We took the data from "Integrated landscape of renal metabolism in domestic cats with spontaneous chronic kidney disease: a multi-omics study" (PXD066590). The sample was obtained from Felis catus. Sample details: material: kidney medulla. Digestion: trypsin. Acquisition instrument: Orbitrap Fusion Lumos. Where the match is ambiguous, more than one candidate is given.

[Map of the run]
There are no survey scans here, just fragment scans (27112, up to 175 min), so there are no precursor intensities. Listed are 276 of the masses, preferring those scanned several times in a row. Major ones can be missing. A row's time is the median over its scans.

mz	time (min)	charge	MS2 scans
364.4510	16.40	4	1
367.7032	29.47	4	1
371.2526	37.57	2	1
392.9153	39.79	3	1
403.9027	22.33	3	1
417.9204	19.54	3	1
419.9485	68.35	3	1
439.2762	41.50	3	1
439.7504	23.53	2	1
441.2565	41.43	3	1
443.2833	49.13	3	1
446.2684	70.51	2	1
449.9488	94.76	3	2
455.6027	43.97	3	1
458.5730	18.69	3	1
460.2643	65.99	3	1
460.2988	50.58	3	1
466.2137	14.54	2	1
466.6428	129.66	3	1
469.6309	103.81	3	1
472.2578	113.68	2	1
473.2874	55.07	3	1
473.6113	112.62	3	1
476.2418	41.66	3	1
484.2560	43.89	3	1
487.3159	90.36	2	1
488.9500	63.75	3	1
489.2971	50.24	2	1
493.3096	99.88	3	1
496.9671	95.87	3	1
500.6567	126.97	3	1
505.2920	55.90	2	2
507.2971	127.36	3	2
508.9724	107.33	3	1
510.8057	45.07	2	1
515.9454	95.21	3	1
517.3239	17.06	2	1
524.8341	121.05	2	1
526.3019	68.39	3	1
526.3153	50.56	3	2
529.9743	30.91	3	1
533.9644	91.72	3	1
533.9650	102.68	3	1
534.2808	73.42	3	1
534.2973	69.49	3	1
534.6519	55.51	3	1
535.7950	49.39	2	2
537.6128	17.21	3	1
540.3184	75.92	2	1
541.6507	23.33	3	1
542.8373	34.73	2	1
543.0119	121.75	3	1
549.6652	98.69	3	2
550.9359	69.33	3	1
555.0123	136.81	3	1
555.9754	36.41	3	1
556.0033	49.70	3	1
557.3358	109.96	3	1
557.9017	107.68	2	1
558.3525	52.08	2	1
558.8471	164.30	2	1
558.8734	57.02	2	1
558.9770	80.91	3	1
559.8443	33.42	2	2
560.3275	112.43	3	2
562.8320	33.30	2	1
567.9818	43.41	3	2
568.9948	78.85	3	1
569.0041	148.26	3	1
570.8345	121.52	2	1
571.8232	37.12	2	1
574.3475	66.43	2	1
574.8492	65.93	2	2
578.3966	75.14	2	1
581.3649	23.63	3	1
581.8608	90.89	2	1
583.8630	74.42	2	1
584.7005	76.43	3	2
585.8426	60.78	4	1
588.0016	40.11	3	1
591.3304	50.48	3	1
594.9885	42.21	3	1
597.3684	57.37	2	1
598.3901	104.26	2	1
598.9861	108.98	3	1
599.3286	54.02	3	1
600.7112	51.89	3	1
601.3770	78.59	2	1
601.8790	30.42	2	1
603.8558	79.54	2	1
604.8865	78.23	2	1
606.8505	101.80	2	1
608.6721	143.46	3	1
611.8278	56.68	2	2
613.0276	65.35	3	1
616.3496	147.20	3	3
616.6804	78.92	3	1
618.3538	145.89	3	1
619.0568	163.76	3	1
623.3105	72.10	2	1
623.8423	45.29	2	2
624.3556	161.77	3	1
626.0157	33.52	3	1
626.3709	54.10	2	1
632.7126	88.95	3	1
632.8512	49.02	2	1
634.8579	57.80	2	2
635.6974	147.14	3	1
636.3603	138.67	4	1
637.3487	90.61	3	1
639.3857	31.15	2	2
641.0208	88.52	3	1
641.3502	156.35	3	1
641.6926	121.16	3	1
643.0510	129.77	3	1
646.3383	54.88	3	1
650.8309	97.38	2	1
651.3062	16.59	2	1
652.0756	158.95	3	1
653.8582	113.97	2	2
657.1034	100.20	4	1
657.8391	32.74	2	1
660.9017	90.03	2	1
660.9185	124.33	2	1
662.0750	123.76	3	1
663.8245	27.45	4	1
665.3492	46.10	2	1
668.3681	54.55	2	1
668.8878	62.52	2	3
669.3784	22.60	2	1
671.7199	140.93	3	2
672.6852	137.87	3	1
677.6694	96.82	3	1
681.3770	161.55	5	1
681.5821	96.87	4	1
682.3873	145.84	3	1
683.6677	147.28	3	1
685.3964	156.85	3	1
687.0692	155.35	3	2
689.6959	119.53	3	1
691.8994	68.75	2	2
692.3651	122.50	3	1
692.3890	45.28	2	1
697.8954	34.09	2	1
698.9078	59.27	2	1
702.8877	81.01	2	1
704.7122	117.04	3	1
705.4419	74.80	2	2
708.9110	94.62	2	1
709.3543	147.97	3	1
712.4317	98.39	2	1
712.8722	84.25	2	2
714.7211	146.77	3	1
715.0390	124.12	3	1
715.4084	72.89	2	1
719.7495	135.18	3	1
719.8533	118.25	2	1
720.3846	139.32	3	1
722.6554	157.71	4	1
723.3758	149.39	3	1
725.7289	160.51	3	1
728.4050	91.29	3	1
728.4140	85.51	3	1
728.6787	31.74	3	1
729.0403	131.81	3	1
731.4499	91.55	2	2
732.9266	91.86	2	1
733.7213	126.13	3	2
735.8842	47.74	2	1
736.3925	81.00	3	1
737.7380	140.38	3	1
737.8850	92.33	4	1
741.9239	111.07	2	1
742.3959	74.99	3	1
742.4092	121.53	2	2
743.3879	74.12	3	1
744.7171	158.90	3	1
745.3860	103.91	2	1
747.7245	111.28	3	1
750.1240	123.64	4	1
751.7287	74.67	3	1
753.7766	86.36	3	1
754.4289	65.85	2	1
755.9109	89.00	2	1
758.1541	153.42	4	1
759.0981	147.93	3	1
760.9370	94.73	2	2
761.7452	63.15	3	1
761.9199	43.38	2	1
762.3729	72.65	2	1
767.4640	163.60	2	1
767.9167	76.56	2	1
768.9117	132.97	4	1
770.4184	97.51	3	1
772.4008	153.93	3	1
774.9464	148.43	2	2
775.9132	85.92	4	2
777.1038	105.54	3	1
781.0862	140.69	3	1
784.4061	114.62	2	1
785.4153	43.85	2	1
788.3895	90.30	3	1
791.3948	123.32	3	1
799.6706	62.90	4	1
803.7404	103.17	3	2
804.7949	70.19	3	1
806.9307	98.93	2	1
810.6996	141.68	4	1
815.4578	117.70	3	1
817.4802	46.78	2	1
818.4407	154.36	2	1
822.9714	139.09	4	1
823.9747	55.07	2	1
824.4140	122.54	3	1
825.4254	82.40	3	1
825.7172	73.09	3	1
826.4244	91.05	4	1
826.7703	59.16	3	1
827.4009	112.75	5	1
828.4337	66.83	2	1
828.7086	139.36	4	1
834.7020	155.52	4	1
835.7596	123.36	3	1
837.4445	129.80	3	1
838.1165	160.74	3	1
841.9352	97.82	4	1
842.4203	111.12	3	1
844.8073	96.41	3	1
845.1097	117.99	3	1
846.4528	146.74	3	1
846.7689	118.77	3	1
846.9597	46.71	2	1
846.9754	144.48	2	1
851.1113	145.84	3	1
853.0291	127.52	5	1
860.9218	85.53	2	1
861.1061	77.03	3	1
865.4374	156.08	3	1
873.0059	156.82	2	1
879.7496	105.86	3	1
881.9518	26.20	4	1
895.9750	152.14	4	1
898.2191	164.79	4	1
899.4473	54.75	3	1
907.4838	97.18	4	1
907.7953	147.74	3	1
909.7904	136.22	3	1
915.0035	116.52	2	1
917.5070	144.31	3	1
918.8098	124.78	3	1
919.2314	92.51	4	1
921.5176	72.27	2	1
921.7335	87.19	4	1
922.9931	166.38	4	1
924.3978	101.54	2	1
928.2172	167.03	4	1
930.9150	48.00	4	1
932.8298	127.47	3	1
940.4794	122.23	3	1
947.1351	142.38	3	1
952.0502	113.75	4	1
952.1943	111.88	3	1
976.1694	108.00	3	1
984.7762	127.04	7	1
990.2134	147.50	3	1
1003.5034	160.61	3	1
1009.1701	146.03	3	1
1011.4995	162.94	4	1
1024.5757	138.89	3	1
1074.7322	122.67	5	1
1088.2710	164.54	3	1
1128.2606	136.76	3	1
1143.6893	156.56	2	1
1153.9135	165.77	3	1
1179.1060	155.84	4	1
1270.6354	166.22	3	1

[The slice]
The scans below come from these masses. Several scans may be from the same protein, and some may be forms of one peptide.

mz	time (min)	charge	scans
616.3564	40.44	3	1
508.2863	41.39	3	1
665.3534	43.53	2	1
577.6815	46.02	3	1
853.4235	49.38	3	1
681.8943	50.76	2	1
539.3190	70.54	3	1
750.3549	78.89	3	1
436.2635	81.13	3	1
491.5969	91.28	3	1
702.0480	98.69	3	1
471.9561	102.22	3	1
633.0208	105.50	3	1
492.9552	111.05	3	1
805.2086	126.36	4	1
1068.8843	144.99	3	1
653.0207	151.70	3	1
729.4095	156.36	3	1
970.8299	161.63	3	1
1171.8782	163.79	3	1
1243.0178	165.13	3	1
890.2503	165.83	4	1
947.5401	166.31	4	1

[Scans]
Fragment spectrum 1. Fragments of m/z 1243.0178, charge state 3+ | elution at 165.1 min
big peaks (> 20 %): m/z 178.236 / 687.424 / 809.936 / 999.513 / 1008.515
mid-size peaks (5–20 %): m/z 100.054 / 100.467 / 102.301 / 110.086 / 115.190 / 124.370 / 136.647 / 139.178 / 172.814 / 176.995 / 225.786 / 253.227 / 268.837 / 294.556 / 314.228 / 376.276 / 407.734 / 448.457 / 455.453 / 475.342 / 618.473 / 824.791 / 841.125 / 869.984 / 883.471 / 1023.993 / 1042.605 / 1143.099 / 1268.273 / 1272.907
Candidate: (tmt)-ASLDRPFTSLETAFYSIVGLSSLGAQVPDVK(tmt) (prob. 0.90)
Protein: Dolichyl-diphosphooligosaccharide--protein glycosyltransferase subunit 2 (RPN2, A0ABI8AH34)
Assignments: {"y1": 376.276, "y2": 475.342, "y4": 687.424, "y8": 1042.605, "b13²⁺": 809.936, "b14²⁺": 883.471, "b16²⁺": 1008.515, "b19²⁺": 1143.099, "b16-H2O²⁺": 999.513}

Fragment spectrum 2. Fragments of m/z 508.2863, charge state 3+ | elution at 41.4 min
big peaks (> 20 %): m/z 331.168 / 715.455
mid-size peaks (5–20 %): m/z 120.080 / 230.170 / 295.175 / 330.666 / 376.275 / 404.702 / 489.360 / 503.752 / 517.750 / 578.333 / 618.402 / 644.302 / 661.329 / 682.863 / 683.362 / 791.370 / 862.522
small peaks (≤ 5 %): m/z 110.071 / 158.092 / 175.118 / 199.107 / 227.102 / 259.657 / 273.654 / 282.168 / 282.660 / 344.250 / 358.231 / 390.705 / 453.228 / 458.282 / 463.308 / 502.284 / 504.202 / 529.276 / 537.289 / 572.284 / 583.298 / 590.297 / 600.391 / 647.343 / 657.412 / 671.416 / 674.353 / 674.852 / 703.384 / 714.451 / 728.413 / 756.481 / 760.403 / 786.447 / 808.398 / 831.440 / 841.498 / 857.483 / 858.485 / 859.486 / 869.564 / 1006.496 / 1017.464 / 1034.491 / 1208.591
Candidate: (tmt)-RC(cam)DFPEIK(tmt) (prob. 0.99)
Protein: Sushi domain-containing protein (A0ABI7ZLC8)
Assignments: {"y1": 376.275, "y2": 489.360, "y3": 618.402, "y4": 715.455, "y4²⁺": 358.231, "y5": 862.522, "b2²⁺": 273.654, "b3": 661.329, "b3²⁺": 331.168, "b4": 808.398, "b4²⁺": 404.702, "b5²⁺": 453.228, "b6": 1034.491, "b6²⁺": 517.750, "y3-H2O": 600.391, "b2-NH3": 529.276, "b3-NH3": 644.302, "b4-NH3": 791.370, "b6-NH3": 1017.464, "a6": 1006.496, "precursor-H2O³⁺": 502.284, "internal-PE-CO": 199.107, "internal-PE": 227.102, "immonium F": 120.080, "intact tag": 230.170}

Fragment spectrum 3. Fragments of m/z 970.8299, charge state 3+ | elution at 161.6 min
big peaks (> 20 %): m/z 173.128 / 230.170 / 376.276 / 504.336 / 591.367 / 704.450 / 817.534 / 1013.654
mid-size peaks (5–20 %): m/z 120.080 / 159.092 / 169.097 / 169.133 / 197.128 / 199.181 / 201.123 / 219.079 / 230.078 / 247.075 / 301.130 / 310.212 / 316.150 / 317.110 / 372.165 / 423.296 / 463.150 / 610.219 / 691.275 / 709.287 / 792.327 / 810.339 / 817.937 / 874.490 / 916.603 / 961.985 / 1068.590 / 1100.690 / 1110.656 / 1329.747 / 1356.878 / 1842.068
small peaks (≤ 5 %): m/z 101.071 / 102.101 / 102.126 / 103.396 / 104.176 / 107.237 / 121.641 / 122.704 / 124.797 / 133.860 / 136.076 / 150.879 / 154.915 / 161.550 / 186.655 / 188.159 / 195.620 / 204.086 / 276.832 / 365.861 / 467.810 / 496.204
Candidate: TVDMTDFVNWATSLNDSPVLISQK(tmt) (prob. 0.99)
Protein: Complement component C9 (C9, A0ABI8A5A3)
Assignments: {"y1": 376.276, "y2": 504.336, "y3": 591.367, "y4": 704.450, "y5": 817.534, "y6": 916.603, "y7": 1013.654, "y8": 1100.690, "y10": 1329.747, "b2": 201.123, "b3": 316.150, "b7": 810.339, "b7-H2O": 792.327, "a2": 173.128, "internal-PV-CO": 169.133, "internal-PV": 197.128, "internal-DM-CO": 219.079, "internal-ND": 230.078, "internal-DM": 247.075, "internal-NW": 301.130, "internal-PVL": 310.212, "internal-NDS": 317.110, "internal-NWA": 372.165, "internal-PVLI": 423.296, "internal-DMTD": 463.150, "immonium Q": 101.071, "immonium F": 120.080, "immonium W": 159.092, "intact tag": 230.170}

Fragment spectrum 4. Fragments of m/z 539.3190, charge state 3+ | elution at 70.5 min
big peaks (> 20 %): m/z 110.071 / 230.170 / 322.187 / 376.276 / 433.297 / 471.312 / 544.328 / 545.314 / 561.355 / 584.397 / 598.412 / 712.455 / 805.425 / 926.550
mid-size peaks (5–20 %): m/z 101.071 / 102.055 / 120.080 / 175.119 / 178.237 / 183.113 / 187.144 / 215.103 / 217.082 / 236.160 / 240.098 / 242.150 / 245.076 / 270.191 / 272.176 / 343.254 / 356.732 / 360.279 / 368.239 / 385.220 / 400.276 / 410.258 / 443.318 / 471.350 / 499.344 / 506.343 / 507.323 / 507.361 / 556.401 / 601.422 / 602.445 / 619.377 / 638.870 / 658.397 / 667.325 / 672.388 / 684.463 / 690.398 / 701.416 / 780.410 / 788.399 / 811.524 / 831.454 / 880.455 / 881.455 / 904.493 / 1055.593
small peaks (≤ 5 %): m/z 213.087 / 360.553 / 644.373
Candidate: (tmt)-LQIQVDEQGK(tmt) (prob. 0.99)
Protein: NIF system FeS cluster assembly NifU N-terminal domain-containing protein (ISCU, A0ABI8A817)
Assignments: {"y1": 376.276, "y2": 433.297, "y3": 561.355, "y4": 690.398, "y5": 805.425, "y6": 904.493, "b1": 343.254, "b2": 471.312, "b3": 584.397, "b4": 712.455, "b5": 811.524, "b6": 926.550, "b7": 1055.593, "y3-NH3": 544.328, "y4-H2O": 672.388, "y5-NH3": 788.399, "a2": 443.318, "a3": 556.401, "a4": 684.463, "internal-VD": 215.103, "internal-DE-CO": 217.082, "internal-QI": 242.150, "internal-DE": 245.076, "immonium Q": 101.071, "immonium E": 102.055, "intact tag": 230.170}

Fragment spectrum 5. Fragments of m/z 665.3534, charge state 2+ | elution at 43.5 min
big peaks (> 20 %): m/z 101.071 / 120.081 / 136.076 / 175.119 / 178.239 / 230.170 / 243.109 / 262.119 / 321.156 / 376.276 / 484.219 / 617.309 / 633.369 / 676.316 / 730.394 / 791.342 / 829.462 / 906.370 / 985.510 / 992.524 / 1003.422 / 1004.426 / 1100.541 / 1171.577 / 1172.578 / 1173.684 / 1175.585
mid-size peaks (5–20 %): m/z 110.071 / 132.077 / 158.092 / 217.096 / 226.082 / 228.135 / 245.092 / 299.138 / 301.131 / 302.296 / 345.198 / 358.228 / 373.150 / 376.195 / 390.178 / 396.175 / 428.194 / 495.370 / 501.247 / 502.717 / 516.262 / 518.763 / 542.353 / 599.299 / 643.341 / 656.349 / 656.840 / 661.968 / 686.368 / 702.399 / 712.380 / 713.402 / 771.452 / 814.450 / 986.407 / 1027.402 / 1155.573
Candidate: (tmt)-DGNTLVYYR (prob. 0.99)
Protein: Complement component C9 (C9, A0ABI8A5A3)
Assignments: {"y1": 175.119, "y3": 501.247, "y5": 713.402, "y6": 814.450, "y8": 985.510, "b1": 345.198, "b3": 516.262, "b4": 617.309, "b5": 730.394, "b6": 829.462, "b7": 992.524, "y1-NH3": 158.092, "y2-NH3": 321.156, "y3-NH3": 484.219, "b4-H2O": 599.299, "b5-H2O": 712.380, "a5": 702.399, "precursor-H2O²⁺": 656.349, "precursor-NH3²⁺": 656.840, "immonium Y": 136.076, "intact tag": 230.170}

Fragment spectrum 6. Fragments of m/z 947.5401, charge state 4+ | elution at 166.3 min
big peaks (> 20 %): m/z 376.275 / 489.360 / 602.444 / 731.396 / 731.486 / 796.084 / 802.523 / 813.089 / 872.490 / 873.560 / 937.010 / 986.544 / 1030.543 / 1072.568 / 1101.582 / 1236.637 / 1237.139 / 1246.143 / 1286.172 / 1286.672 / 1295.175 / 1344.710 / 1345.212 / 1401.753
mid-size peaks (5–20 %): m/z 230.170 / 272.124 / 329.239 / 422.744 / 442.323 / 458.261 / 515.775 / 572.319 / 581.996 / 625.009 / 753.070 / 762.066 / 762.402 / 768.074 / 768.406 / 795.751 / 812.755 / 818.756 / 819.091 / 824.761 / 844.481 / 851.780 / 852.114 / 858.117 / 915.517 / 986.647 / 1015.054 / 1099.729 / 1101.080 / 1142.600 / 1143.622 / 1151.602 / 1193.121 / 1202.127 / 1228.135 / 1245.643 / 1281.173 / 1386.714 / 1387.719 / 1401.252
Candidate: (tmt)-VLC(cam)ELADLQDK(tmt)EVGDGTTSVVIIAAELLK(tmt) (prob. 0.99)
Protein: T-complex protein 1 subunit alpha (TCP1, A0ABI7Z4U7)
Assignments: {"y1": 376.275, "y2": 489.360, "y3": 602.444, "y4": 731.486, "y5": 802.523, "y6": 873.560, "y7": 986.647, "y8": 1099.729, "b1": 329.239, "b2": 442.323, "b4": 731.396, "b5": 844.481, "b6": 915.517, "b7": 1030.543, "b8": 1143.622, "b10": 1386.714, "b11²⁺": 872.490, "b12²⁺": 937.010, "b13²⁺": 986.544, "b14²⁺": 1015.054, "b15²⁺": 1072.568, "b16²⁺": 1101.080, "b17²⁺": 1151.602, "b18²⁺": 1202.127, "b19²⁺": 1245.643, "b20²⁺": 1295.175, "b21²⁺": 1344.710, "b22²⁺": 1401.252, "b17-H2O²⁺": 1142.600, "b18-H2O²⁺": 1193.121, "b19-H2O²⁺": 1236.637, "b19-NH3²⁺": 1237.139, "b20-H2O²⁺": 1286.172, "b20-NH3²⁺": 1286.672, "internal-VGD": 272.124, "intact tag": 230.170, "b16²⁺ iso1": 1101.582, "b19²⁺ iso1": 1246.143, "b21²⁺ iso1": 1345.212, "b10 iso1": 1387.719}

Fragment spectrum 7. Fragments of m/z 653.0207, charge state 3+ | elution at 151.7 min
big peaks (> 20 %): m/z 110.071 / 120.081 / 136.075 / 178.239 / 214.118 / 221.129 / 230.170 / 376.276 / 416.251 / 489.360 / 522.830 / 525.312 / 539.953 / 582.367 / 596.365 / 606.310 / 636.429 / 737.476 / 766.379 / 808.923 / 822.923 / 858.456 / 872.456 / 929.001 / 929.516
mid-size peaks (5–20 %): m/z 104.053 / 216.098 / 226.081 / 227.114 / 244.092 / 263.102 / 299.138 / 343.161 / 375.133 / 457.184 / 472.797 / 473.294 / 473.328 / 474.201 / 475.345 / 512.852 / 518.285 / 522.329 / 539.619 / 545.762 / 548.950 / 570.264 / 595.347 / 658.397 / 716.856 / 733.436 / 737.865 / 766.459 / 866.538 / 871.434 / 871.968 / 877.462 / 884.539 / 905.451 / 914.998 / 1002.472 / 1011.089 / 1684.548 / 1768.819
Candidate: VNEMIIGGGMAFTFLK(tmt) (prob. 0.99)
Protein: Phosphoglycerate kinase (PGK1, A0ABI7VS79)
Assignments: {"y1": 376.276, "y2": 489.360, "y3": 636.429, "y4": 737.476, "y5": 884.539, "b2": 214.118, "b3": 343.161, "b4": 474.201, "b9": 871.434, "b10": 1002.472, "y5-H2O": 866.538, "b5-NH3": 570.264, "internal-NEM": 375.133, "immonium M": 104.053, "immonium F": 120.081, "intact tag": 230.170}

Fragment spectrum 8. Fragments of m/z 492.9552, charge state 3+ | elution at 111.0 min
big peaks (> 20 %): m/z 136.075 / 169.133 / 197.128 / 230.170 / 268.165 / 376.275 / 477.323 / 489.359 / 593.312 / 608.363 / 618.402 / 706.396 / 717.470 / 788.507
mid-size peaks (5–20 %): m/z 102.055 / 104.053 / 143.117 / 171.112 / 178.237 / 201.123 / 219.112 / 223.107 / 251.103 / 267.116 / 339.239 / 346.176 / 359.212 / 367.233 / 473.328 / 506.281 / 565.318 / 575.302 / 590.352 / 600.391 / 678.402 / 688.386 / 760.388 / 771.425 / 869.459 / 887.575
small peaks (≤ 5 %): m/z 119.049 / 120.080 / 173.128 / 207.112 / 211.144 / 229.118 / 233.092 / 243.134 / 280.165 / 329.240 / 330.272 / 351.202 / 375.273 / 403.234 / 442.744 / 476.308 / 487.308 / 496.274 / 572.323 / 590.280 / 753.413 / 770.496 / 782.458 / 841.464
Candidate: YSLEPVAVELK(tmt) (prob. 0.99)
Protein: Phosphoglycerate kinase (PGK1, A0ABI7VS79)
Assignments: {"y1": 376.275, "y2": 489.359, "y3": 618.402, "y4": 717.470, "y5": 788.507, "y6": 887.575, "b2": 251.103, "b5": 590.280, "b7": 760.388, "y3-H2O": 600.391, "y5-H2O": 770.496, "b2-H2O": 233.092, "b3-H2O": 346.176, "a2": 223.107, "internal-VA-CO": 143.117, "internal-PV-CO": 169.133, "internal-VA": 171.112, "internal-SL-CO": 173.128, "internal-PV": 197.128, "internal-SL": 201.123, "internal-VE": 229.118, "internal-LE": 243.134, "internal-PVA": 268.165, "internal-PVAV": 367.233, "internal-PVAVE": 496.274, "immonium E": 102.055, "immonium Y": 136.075, "intact tag": 230.170}

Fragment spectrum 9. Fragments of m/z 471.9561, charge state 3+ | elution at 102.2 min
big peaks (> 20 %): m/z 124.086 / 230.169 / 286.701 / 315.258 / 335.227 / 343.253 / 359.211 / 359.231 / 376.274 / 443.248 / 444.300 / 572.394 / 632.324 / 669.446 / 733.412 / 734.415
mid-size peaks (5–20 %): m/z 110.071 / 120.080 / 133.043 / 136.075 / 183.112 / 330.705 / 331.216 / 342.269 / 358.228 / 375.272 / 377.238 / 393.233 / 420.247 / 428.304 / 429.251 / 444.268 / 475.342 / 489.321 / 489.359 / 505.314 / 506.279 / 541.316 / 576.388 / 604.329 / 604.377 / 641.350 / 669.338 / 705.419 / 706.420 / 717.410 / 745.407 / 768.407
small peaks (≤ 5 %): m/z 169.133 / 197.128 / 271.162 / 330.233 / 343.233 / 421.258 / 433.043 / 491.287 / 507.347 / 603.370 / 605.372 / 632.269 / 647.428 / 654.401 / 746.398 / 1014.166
Candidate: (tmt)-ELC(cam)LPPVK(tmt) (prob. 0.99)
Protein: NIF system FeS cluster assembly NifU N-terminal domain-containing protein (ISCU, A0ABI8A817)
Assignments: {"y1": 376.274, "y2": 475.342, "y3": 572.394, "y3²⁺": 286.701, "y4": 669.446, "y4²⁺": 335.227, "b1": 359.211, "b3": 632.324, "b4": 745.407, "a1": 331.216, "a2": 444.300, "a3": 604.329, "a4": 717.410, "internal-PV-CO": 169.133, "internal-PV": 197.128, "immonium C(cam)": 133.043, "intact tag": 230.169}

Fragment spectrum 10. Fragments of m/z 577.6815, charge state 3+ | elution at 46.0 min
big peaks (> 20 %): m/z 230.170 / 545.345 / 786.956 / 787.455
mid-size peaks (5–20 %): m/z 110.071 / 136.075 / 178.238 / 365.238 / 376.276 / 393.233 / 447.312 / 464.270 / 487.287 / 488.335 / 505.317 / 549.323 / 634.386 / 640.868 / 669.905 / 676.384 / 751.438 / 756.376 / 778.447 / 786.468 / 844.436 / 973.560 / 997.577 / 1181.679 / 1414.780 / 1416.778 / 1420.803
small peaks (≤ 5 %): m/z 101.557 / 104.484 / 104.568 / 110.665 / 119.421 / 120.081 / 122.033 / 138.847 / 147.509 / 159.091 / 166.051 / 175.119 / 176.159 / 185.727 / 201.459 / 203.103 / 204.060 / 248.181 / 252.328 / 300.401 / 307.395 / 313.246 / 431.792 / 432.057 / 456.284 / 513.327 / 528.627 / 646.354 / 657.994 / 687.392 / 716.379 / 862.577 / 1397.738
Candidate: (tmt)-YAYELK(tmt)EK(tmt) (prob. 0.99)
Protein: Complement component C9 (C9, A0ABI8A5A3)
Assignments: {"y1": 376.276, "y2": 505.317, "y3": 862.577, "y3²⁺": 431.792, "y4²⁺": 488.335, "y6²⁺": 634.386, "y7²⁺": 669.905, "b1": 393.233, "b2": 464.270, "b4": 756.376, "a1": 365.238, "immonium Y": 136.075, "intact tag": 230.170}

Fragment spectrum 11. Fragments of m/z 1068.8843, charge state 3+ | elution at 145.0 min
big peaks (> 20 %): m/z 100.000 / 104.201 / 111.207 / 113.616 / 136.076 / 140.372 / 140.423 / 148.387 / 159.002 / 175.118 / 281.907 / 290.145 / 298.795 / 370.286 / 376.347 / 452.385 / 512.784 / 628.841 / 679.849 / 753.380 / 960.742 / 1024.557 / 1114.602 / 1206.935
Candidate: no peptide assigned

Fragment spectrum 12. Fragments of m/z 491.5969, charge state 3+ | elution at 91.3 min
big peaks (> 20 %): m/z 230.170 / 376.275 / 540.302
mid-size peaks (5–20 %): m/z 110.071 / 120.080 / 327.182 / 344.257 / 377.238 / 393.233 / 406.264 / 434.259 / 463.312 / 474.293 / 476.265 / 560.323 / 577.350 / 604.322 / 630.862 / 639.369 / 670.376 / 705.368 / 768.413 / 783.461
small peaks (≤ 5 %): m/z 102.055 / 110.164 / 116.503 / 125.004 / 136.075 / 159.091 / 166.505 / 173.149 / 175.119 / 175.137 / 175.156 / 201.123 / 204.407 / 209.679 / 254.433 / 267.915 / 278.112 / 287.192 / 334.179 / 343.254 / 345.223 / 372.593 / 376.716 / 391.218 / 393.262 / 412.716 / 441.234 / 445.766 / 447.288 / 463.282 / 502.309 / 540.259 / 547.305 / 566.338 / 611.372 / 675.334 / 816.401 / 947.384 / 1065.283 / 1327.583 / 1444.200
Candidate: (tmt)-YFVETGAMAVR (prob. 0.99)
Protein: T-complex protein 1 subunit alpha (TCP1, A0ABI7Z4U7)
Assignments: {"y1": 175.119, "y3": 345.223, "y4": 476.265, "y5": 547.305, "y6": 604.322, "y7": 705.368, "b1": 393.233, "b2": 540.302, "b3": 639.369, "b4": 768.413, "y8-H2O": 816.401, "a3": 611.372, "immonium E": 102.055, "immonium F": 120.080, "immonium Y": 136.075, "intact tag": 230.170}

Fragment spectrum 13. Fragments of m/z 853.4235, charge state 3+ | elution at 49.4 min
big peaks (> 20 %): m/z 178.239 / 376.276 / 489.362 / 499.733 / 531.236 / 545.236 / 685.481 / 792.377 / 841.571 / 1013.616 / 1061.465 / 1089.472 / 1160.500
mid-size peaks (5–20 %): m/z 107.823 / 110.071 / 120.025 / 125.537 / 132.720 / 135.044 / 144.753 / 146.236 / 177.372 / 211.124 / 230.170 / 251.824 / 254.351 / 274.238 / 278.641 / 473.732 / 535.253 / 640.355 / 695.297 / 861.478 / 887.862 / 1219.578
Candidate: (tmt)-EVSSC(cam)HC(cam)APC(cam)QGN(deam)GVPVLK(tmt) (prob. 0.85) or another sequence or form (prob. 0.15)
Protein: MACPF domain-containing protein (DNER, A0ABI8A6C1)
Assignments: {"y1": 376.276, "y2": 489.362, "y4": 685.481, "y6": 841.571, "y8": 1013.616, "b5": 792.377, "b7": 1089.472, "b7²⁺": 545.236, "b8": 1160.500, "b14²⁺": 887.862, "a7": 1061.465, "immonium H": 110.071, "intact tag": 230.170}

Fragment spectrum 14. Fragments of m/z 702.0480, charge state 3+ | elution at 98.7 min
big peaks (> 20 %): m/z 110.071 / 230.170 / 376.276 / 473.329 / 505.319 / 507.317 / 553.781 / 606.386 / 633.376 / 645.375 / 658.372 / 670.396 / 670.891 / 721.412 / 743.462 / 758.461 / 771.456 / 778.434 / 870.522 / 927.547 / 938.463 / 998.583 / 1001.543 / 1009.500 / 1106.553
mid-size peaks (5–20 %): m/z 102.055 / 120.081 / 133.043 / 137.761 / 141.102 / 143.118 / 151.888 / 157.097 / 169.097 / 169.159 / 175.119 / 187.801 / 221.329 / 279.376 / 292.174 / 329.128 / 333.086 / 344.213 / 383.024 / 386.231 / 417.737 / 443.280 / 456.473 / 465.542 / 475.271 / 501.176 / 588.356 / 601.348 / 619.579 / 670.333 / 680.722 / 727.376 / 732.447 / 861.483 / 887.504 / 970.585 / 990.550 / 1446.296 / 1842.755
Candidate: (tmt)-NVGTGLVGAPAC(cam)GDVMK(tmt) (prob. 0.99)
Protein: NIF system FeS cluster assembly NifU N-terminal domain-containing protein (ISCU, A0ABI8A817)
Assignments: {"y1": 376.276, "y2": 507.317, "y3": 606.386, "y4": 721.412, "y5": 778.434, "y6": 938.463, "y7": 1009.500, "y8": 1106.553, "y8²⁺": 553.781, "b1": 344.213, "b2": 443.280, "b4": 601.348, "b5": 658.372, "b6": 771.456, "b7": 870.522, "b8": 927.547, "b9": 998.583, "a6": 743.462, "a9": 970.585, "internal-AP-CO": 141.102, "internal-VG": 157.097, "internal-AP": 169.097, "internal-PAC(cam)": 329.128, "internal-C(cam)GD": 333.086, "internal-PAC(cam)GD": 501.176, "immonium C(cam)": 133.043, "intact tag": 230.170}
Likely interfering peptide: (tmt)-SSAIGIENIQEVQEK(tmt)/3 at m/z 701.73, with b3 475.271, y2 505.319, b4 588.356, y3 633.376, b5 645.375, y4 732.447, b6 758.461, y5 861.483, b7 887.504, b8 1001.543

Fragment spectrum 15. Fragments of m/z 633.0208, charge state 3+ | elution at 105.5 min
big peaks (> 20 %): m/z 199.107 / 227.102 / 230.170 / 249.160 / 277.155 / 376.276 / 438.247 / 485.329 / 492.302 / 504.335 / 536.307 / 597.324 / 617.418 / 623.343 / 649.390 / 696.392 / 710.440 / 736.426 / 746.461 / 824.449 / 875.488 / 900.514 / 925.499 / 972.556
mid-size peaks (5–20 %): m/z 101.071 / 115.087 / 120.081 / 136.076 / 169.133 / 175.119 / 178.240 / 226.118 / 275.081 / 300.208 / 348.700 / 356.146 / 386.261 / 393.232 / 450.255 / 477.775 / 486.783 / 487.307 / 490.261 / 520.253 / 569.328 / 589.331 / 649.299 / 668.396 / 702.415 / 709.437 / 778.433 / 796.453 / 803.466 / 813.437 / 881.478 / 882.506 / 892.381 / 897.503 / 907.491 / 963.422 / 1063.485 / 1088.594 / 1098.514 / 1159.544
Candidate: (tmt)-GYFVQTPEELQK(tmt) (prob. 0.99)
Protein: 2-hydroxyacyl-CoA lyase (HACL1, A0ABI7ZXF7)
Assignments: {"y1": 376.276, "y2": 504.335, "y3": 617.418, "y4": 746.461, "y6": 972.556, "y6²⁺": 486.783, "b2": 450.255, "b3": 597.324, "b4": 696.392, "b5": 824.449, "b6": 925.499, "y2-NH3": 487.307, "y6-H2O²⁺": 477.775, "b6-H2O": 907.491, "a3": 569.328, "a4": 668.396, "a5": 796.453, "a6": 897.503, "internal-TP": 199.107, "internal-PE": 227.102, "internal-PEE": 356.146, "immonium Q": 101.071, "immonium F": 120.081, "immonium Y": 136.076, "intact tag": 230.170}

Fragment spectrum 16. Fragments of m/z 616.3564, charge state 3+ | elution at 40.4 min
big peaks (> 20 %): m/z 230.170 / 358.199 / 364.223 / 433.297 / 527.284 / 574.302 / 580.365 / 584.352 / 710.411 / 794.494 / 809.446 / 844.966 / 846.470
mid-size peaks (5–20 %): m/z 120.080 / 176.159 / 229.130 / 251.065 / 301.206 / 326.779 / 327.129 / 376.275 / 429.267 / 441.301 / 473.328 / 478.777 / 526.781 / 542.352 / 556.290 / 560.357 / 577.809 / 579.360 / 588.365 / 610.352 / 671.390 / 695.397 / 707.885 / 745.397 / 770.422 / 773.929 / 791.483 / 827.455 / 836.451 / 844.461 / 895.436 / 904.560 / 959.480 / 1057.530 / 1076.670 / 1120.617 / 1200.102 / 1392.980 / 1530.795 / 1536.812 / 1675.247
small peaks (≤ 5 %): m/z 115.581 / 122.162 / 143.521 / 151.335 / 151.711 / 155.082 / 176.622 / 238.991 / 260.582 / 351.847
Candidate: (tmt)-AQAARPGGDTIFGK(tmt) (prob. 0.99)
Protein: Histidine triad nucleotide binding protein 1 (HINT1, A0ABI7YBX7)
Assignments: {"y1": 376.275, "y2": 433.297, "y3": 580.365, "y5": 794.494, "y9": 1120.617, "y13²⁺": 773.929, "b1": 301.206, "b2": 429.267, "b5²⁺": 364.223, "b9²⁺": 527.284, "b10²⁺": 577.809, "b12²⁺": 707.885, "b5-NH3": 710.411, "precursor-H2O³⁺": 610.352, "internal-PGGD": 327.129, "immonium F": 120.080, "intact tag": 230.170}

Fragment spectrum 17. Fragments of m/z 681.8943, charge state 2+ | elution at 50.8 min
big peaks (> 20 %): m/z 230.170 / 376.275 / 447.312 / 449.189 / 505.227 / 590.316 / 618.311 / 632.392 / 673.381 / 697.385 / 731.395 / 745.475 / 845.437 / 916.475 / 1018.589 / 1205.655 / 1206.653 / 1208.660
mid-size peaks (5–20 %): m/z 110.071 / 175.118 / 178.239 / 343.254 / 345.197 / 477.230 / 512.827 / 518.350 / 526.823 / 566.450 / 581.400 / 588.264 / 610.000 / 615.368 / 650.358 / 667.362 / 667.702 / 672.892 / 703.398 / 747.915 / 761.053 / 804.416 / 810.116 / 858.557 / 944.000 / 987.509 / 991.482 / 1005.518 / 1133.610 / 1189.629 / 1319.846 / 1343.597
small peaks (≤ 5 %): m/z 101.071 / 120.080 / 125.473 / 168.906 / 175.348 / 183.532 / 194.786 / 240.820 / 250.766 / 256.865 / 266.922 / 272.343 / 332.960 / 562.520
Candidate: (tmt)-DC(cam)LINAAK(tmt) (prob. 0.99)
Protein: T-complex protein 1 subunit alpha (TCP1, A0ABI7Z4U7)
Assignments: {"y1": 376.275, "y2": 447.312, "y3": 518.350, "y4": 632.392, "y5": 745.475, "y6": 858.557, "y7": 1018.589, "b1": 345.197, "b2": 505.227, "b3": 618.311, "b4": 731.395, "b5": 845.437, "b6": 916.475, "b7": 987.509, "y4-NH3": 615.368, "a2": 477.230, "a3": 590.316, "a4": 703.398, "precursor-H2O²⁺": 672.892, "precursor-NH3²⁺": 673.381, "intact tag": 230.170}

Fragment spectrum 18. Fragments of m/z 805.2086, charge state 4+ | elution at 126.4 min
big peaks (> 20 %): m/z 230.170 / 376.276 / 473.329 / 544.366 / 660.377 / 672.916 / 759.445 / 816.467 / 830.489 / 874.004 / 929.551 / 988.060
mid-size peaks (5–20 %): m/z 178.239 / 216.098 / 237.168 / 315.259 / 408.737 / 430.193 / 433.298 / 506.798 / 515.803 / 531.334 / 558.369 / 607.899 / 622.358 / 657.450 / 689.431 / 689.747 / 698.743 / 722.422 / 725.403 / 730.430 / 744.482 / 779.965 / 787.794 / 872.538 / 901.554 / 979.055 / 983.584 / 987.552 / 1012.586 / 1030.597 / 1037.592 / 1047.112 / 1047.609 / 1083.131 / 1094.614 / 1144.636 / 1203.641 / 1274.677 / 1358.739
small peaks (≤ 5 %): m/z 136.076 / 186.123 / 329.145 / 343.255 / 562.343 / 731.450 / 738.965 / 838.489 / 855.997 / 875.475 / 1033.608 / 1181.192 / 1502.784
Candidate: (tmt)-ISTEVGITNVDLSTVDK(tmt)DQSIAPK(tmt) (prob. 0.99)
Protein: Dolichyl-diphosphooligosaccharide--protein glycosyltransferase subunit 2 (RPN2, A0ABI8AH34)
Assignments: {"y1": 376.276, "y2": 473.329, "y2²⁺": 237.168, "y3": 544.366, "y4": 657.450, "y5": 744.482, "y6": 872.538, "y8²⁺": 672.916, "y9²⁺": 730.430, "y10²⁺": 779.965, "y11²⁺": 830.489, "y12²⁺": 874.004, "y14²⁺": 988.060, "y15²⁺": 1037.592, "y16²⁺": 1094.614, "b1": 343.255, "b3": 531.334, "b4": 660.377, "b5": 759.445, "b6": 816.467, "b7": 929.551, "b8": 1030.597, "b9": 1144.636, "b11": 1358.739, "y14-H2O²⁺": 979.055, "b8-H2O": 1012.586, "a1": 315.259, "a5": 731.450, "a7": 901.554, "internal-TN": 216.098, "internal-NVD": 329.145, "internal-TNVD": 430.193, "intact tag": 230.170}

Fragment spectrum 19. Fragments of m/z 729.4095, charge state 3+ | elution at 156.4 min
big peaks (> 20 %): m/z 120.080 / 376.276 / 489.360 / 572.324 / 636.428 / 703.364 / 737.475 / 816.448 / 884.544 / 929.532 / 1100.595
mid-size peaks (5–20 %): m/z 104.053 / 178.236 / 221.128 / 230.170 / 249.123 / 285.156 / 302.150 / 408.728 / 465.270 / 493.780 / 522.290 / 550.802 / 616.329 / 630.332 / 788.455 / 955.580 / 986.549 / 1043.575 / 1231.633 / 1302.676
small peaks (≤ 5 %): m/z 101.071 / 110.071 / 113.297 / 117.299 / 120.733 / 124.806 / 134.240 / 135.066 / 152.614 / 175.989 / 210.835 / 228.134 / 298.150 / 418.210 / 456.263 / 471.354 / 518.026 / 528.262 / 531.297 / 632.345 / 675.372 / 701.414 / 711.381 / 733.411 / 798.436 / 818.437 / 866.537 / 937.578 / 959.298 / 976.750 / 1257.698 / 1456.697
Compared with scan 7, this peptide measures about 229.17 Da heavier. Recurring here: that scan's y1, y2, y3, y4 and y5. Moved by the same mass: scan 7's b3 to 572.324, b4 to 703.364, b9 to 1100.595, b10 to 1231.633.
Candidate: (tmt)-VNEMIIGGGMAFTFLK(tmt) (prob. 0.99)
Protein: Phosphoglycerate kinase (PGK1, A0ABI7VS79)
Assignments: {"y1": 376.276, "y2": 489.360, "y3": 636.428, "y4": 737.475, "y5": 884.544, "y6": 955.580, "b3": 572.324, "b4": 703.364, "b5": 816.448, "b6": 929.532, "b7": 986.549, "b8": 1043.575, "b9": 1100.595, "b10": 1231.633, "b11": 1302.676, "y5-H2O": 866.537, "y6-H2O": 937.578, "b5-H2O": 798.436, "a4": 675.372, "a5": 788.455, "internal-FT-CO": 221.128, "internal-IGG": 228.134, "internal-FT": 249.123, "internal-IGGG": 285.156, "immonium M": 104.053, "immonium F": 120.080, "intact tag": 230.170}

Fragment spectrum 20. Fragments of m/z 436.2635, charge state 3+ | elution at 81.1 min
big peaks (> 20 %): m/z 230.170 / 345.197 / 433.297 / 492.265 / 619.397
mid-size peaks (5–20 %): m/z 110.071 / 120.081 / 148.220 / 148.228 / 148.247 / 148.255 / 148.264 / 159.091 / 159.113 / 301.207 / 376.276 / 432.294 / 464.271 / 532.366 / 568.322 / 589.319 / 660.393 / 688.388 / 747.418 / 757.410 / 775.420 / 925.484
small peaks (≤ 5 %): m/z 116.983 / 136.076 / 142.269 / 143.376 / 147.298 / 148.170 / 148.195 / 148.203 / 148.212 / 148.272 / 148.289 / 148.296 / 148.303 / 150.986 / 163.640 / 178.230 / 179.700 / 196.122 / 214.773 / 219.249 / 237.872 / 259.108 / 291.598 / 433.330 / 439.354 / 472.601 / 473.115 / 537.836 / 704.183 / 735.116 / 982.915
Candidate: (tmt)-DFPVSVGK(tmt) (prob. 0.99)
Protein: Sushi domain-containing protein (A0ABI7ZLC8)
Assignments: {"y1": 376.276, "y2": 433.297, "y3": 532.366, "y4": 619.397, "b1": 345.197, "b2": 492.265, "b3": 589.319, "b4": 688.388, "b5": 775.420, "b5-H2O": 757.410, "a2": 464.271, "a4": 660.393, "immonium F": 120.081, "intact tag": 230.170}

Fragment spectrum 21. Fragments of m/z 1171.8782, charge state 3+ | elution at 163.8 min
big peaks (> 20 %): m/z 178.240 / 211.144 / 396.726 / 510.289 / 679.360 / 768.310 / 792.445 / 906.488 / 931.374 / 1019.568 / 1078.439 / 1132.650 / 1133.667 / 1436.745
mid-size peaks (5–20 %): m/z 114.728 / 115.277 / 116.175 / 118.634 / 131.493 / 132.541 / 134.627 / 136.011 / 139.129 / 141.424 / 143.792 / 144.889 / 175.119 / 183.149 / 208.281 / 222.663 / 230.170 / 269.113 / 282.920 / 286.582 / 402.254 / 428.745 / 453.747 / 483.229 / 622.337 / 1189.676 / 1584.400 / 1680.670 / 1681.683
Candidate: (tmt)-TAGYGINILGMDPLSTPFDNEFYNGFC(cam)DR (prob. 0.90)
Protein: Complement component C9 (C9, A0ABI8A5A3)
Assignments: {"y1": 175.119, "y6": 768.310, "y7": 931.374, "y8": 1078.439, "y13": 1680.670, "b2": 402.254, "b4": 622.337, "b5": 679.360, "b6": 792.445, "b7": 906.488, "b8": 1019.568, "b9": 1132.650, "b10": 1189.676, "internal-PL-CO": 183.149, "internal-PL": 211.144, "intact tag": 230.170, "y13 iso1": 1681.683}

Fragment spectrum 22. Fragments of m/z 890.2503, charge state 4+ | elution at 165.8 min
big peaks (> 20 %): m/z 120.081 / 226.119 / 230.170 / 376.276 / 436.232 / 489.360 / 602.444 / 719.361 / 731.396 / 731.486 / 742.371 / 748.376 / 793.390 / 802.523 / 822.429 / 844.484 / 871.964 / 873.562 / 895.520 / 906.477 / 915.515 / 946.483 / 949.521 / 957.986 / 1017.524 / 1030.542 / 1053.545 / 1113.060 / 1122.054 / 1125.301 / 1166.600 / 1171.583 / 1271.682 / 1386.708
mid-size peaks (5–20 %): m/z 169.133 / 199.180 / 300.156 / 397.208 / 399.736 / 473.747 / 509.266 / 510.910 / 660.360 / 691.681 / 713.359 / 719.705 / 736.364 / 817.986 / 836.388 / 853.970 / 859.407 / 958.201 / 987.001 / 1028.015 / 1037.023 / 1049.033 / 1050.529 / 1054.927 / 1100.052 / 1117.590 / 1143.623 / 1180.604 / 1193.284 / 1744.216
Compared with scan 6, this peptide measures about 229.16 Da lighter. Recurring here: scan 6's y1, y2, y3, y4, y5 and y6. Moved by the same mass, divided by the ion's charge: scan 6's b12²⁺ to 822.429, b13²⁺ to 871.964, b15²⁺ to 957.986, b17²⁺ to 1037.023, b20²⁺ to 1180.604.
Candidate: VLC(cam)ELADLQDK(tmt)EVGDGTTSVVIIAAELLK(tmt) (prob. 0.90)
Protein: T-complex protein 1 subunit alpha (TCP1, A0ABI7Z4U7)
Assignments: {"y1": 376.276, "y2": 489.360, "y3": 602.444, "y4": 731.486, "y5": 802.523, "y6": 873.562, "b12²⁺": 822.429, "b13²⁺": 871.964, "b15²⁺": 957.986, "b17²⁺": 1037.023, "b20²⁺": 1180.604, "b17-H2O²⁺": 1028.015, "b19-H2O²⁺": 1122.054, "b20-H2O²⁺": 1171.583, "internal-LAD": 300.156, "intact tag": 230.170}

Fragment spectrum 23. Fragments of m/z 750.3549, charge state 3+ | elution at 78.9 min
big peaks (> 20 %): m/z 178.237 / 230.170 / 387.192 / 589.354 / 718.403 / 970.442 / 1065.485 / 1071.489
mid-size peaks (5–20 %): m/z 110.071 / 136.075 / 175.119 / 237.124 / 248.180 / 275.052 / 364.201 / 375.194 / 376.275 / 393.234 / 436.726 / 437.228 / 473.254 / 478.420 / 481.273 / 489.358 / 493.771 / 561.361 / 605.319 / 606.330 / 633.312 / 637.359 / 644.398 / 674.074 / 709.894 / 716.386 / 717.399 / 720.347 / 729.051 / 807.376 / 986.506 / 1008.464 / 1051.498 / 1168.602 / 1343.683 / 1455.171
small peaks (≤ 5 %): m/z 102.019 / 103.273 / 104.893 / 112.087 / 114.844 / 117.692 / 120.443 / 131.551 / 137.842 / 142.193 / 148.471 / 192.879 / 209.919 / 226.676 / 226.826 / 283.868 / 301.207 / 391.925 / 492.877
Candidate: (tmt)-YPVC(cam)GSDGITYSSGC(cam)QLR (prob. 0.99)
Protein: Insulin like growth factor binding protein 7 (IGFBP7, A0ABI7VZ35)
Assignments: {"y1": 175.119, "y5": 633.312, "y6": 720.347, "y7": 807.376, "y8": 970.442, "y9": 1071.489, "b1": 393.234, "b3": 589.354, "b7": 1008.464, "b8": 1065.485, "a3": 561.361, "immonium R-NH3": 112.087, "immonium Y": 136.075, "intact tag": 230.170}

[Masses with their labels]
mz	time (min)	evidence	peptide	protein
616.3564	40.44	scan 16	(tmt)-AQAARPGGDTIFGK(tmt)	HINT1
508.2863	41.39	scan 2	(tmt)-RC(cam)DFPEIK(tmt)	Sushi domain-containing protein (A0ABI7ZLC8)
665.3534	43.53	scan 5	(tmt)-DGNTLVYYR	Complement component C9 (A0ABI8A5A3)
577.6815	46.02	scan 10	(tmt)-YAYELK(tmt)EK(tmt)	Complement component C9 (A0ABI8A5A3)
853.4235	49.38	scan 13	(tmt)-EVSSC(cam)HC(cam)APC(cam)QGN(deam)GVPVLK(tmt)	DNER
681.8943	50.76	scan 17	(tmt)-DC(cam)LINAAK(tmt)	TCP1
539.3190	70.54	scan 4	(tmt)-LQIQVDEQGK(tmt)	ISCU
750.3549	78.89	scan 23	(tmt)-YPVC(cam)GSDGITYSSGC(cam)QLR	IGFBP7
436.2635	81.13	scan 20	(tmt)-DFPVSVGK(tmt)	Sushi domain-containing protein (A0ABI7ZLC8)
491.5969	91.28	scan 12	(tmt)-YFVETGAMAVR	TCP1
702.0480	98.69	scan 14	(tmt)-NVGTGLVGAPAC(cam)GDVMK(tmt)	ISCU
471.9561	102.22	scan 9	(tmt)-ELC(cam)LPPVK(tmt)	ISCU
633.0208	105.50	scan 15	(tmt)-GYFVQTPEELQK(tmt)	HACL1
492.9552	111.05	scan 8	YSLEPVAVELK(tmt)	PGK1
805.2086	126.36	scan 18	(tmt)-ISTEVGITNVDLSTVDK(tmt)DQSIAPK(tmt)	RPN2
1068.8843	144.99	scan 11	unassigned	-
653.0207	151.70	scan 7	VNEMIIGGGMAFTFLK(tmt)	PGK1
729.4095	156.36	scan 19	(tmt)-VNEMIIGGGMAFTFLK(tmt)	PGK1
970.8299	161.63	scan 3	TVDMTDFVNWATSLNDSPVLISQK(tmt)	Complement component C9 (A0ABI8A5A3)
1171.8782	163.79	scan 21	(tmt)-TAGYGINILGMDPLSTPFDNEFYNGFC(cam)DR	Complement component C9 (A0ABI8A5A3)
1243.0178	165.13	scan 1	(tmt)-ASLDRPFTSLETAFYSIVGLSSLGAQVPDVK(tmt)	RPN2
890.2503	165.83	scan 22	VLC(cam)ELADLQDK(tmt)EVGDGTTSVVIIAAELLK(tmt)	TCP1
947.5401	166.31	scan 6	(tmt)-VLC(cam)ELADLQDK(tmt)EVGDGTTSVVIIAAELLK(tmt)	TCP1

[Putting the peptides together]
- Scans 1 and 18: 2 peptides of Dolichyl-diphosphooligosaccharide--protein glycosyltransferase subunit 2 (RPN2, A0ABI8AH34). These scans cover residues 81-111 and 411-434 of its 673 residues.
- Scans 2 and 20: 2 peptides of Sushi domain-containing protein (A0ABI7ZLC8). These scans cover residues 14-21 and 34-41 of its 223 residues.
- Scans 3, 5, 10 and 21: 4 peptides of Complement component C9 (C9, A0ABI8A5A3). These scans cover residues 155-183, 186-194, 440-447 and 454-477 of its 562 residues.
- Scans 4, 9 and 14: 3 peptides of NIF system FeS cluster assembly NifU N-terminal domain-containing protein (ISCU, A0ABI8A817). These scans cover residues 58-84 and 128-135 of its 155 residues.
- Scans 6, 12, 17 and 22: 3 peptides of T-complex protein 1 subunit alpha (TCP1, A0ABI7Z4U7). These scans cover residues 74-102, 146-153 and 313-323 of its 570 residues.
- Scans 7, 8 and 19: 2 peptides of Phosphoglycerate kinase (PGK1, A0ABI7VS79). These scans cover residues 76-86 and 231-246 of its 417 residues.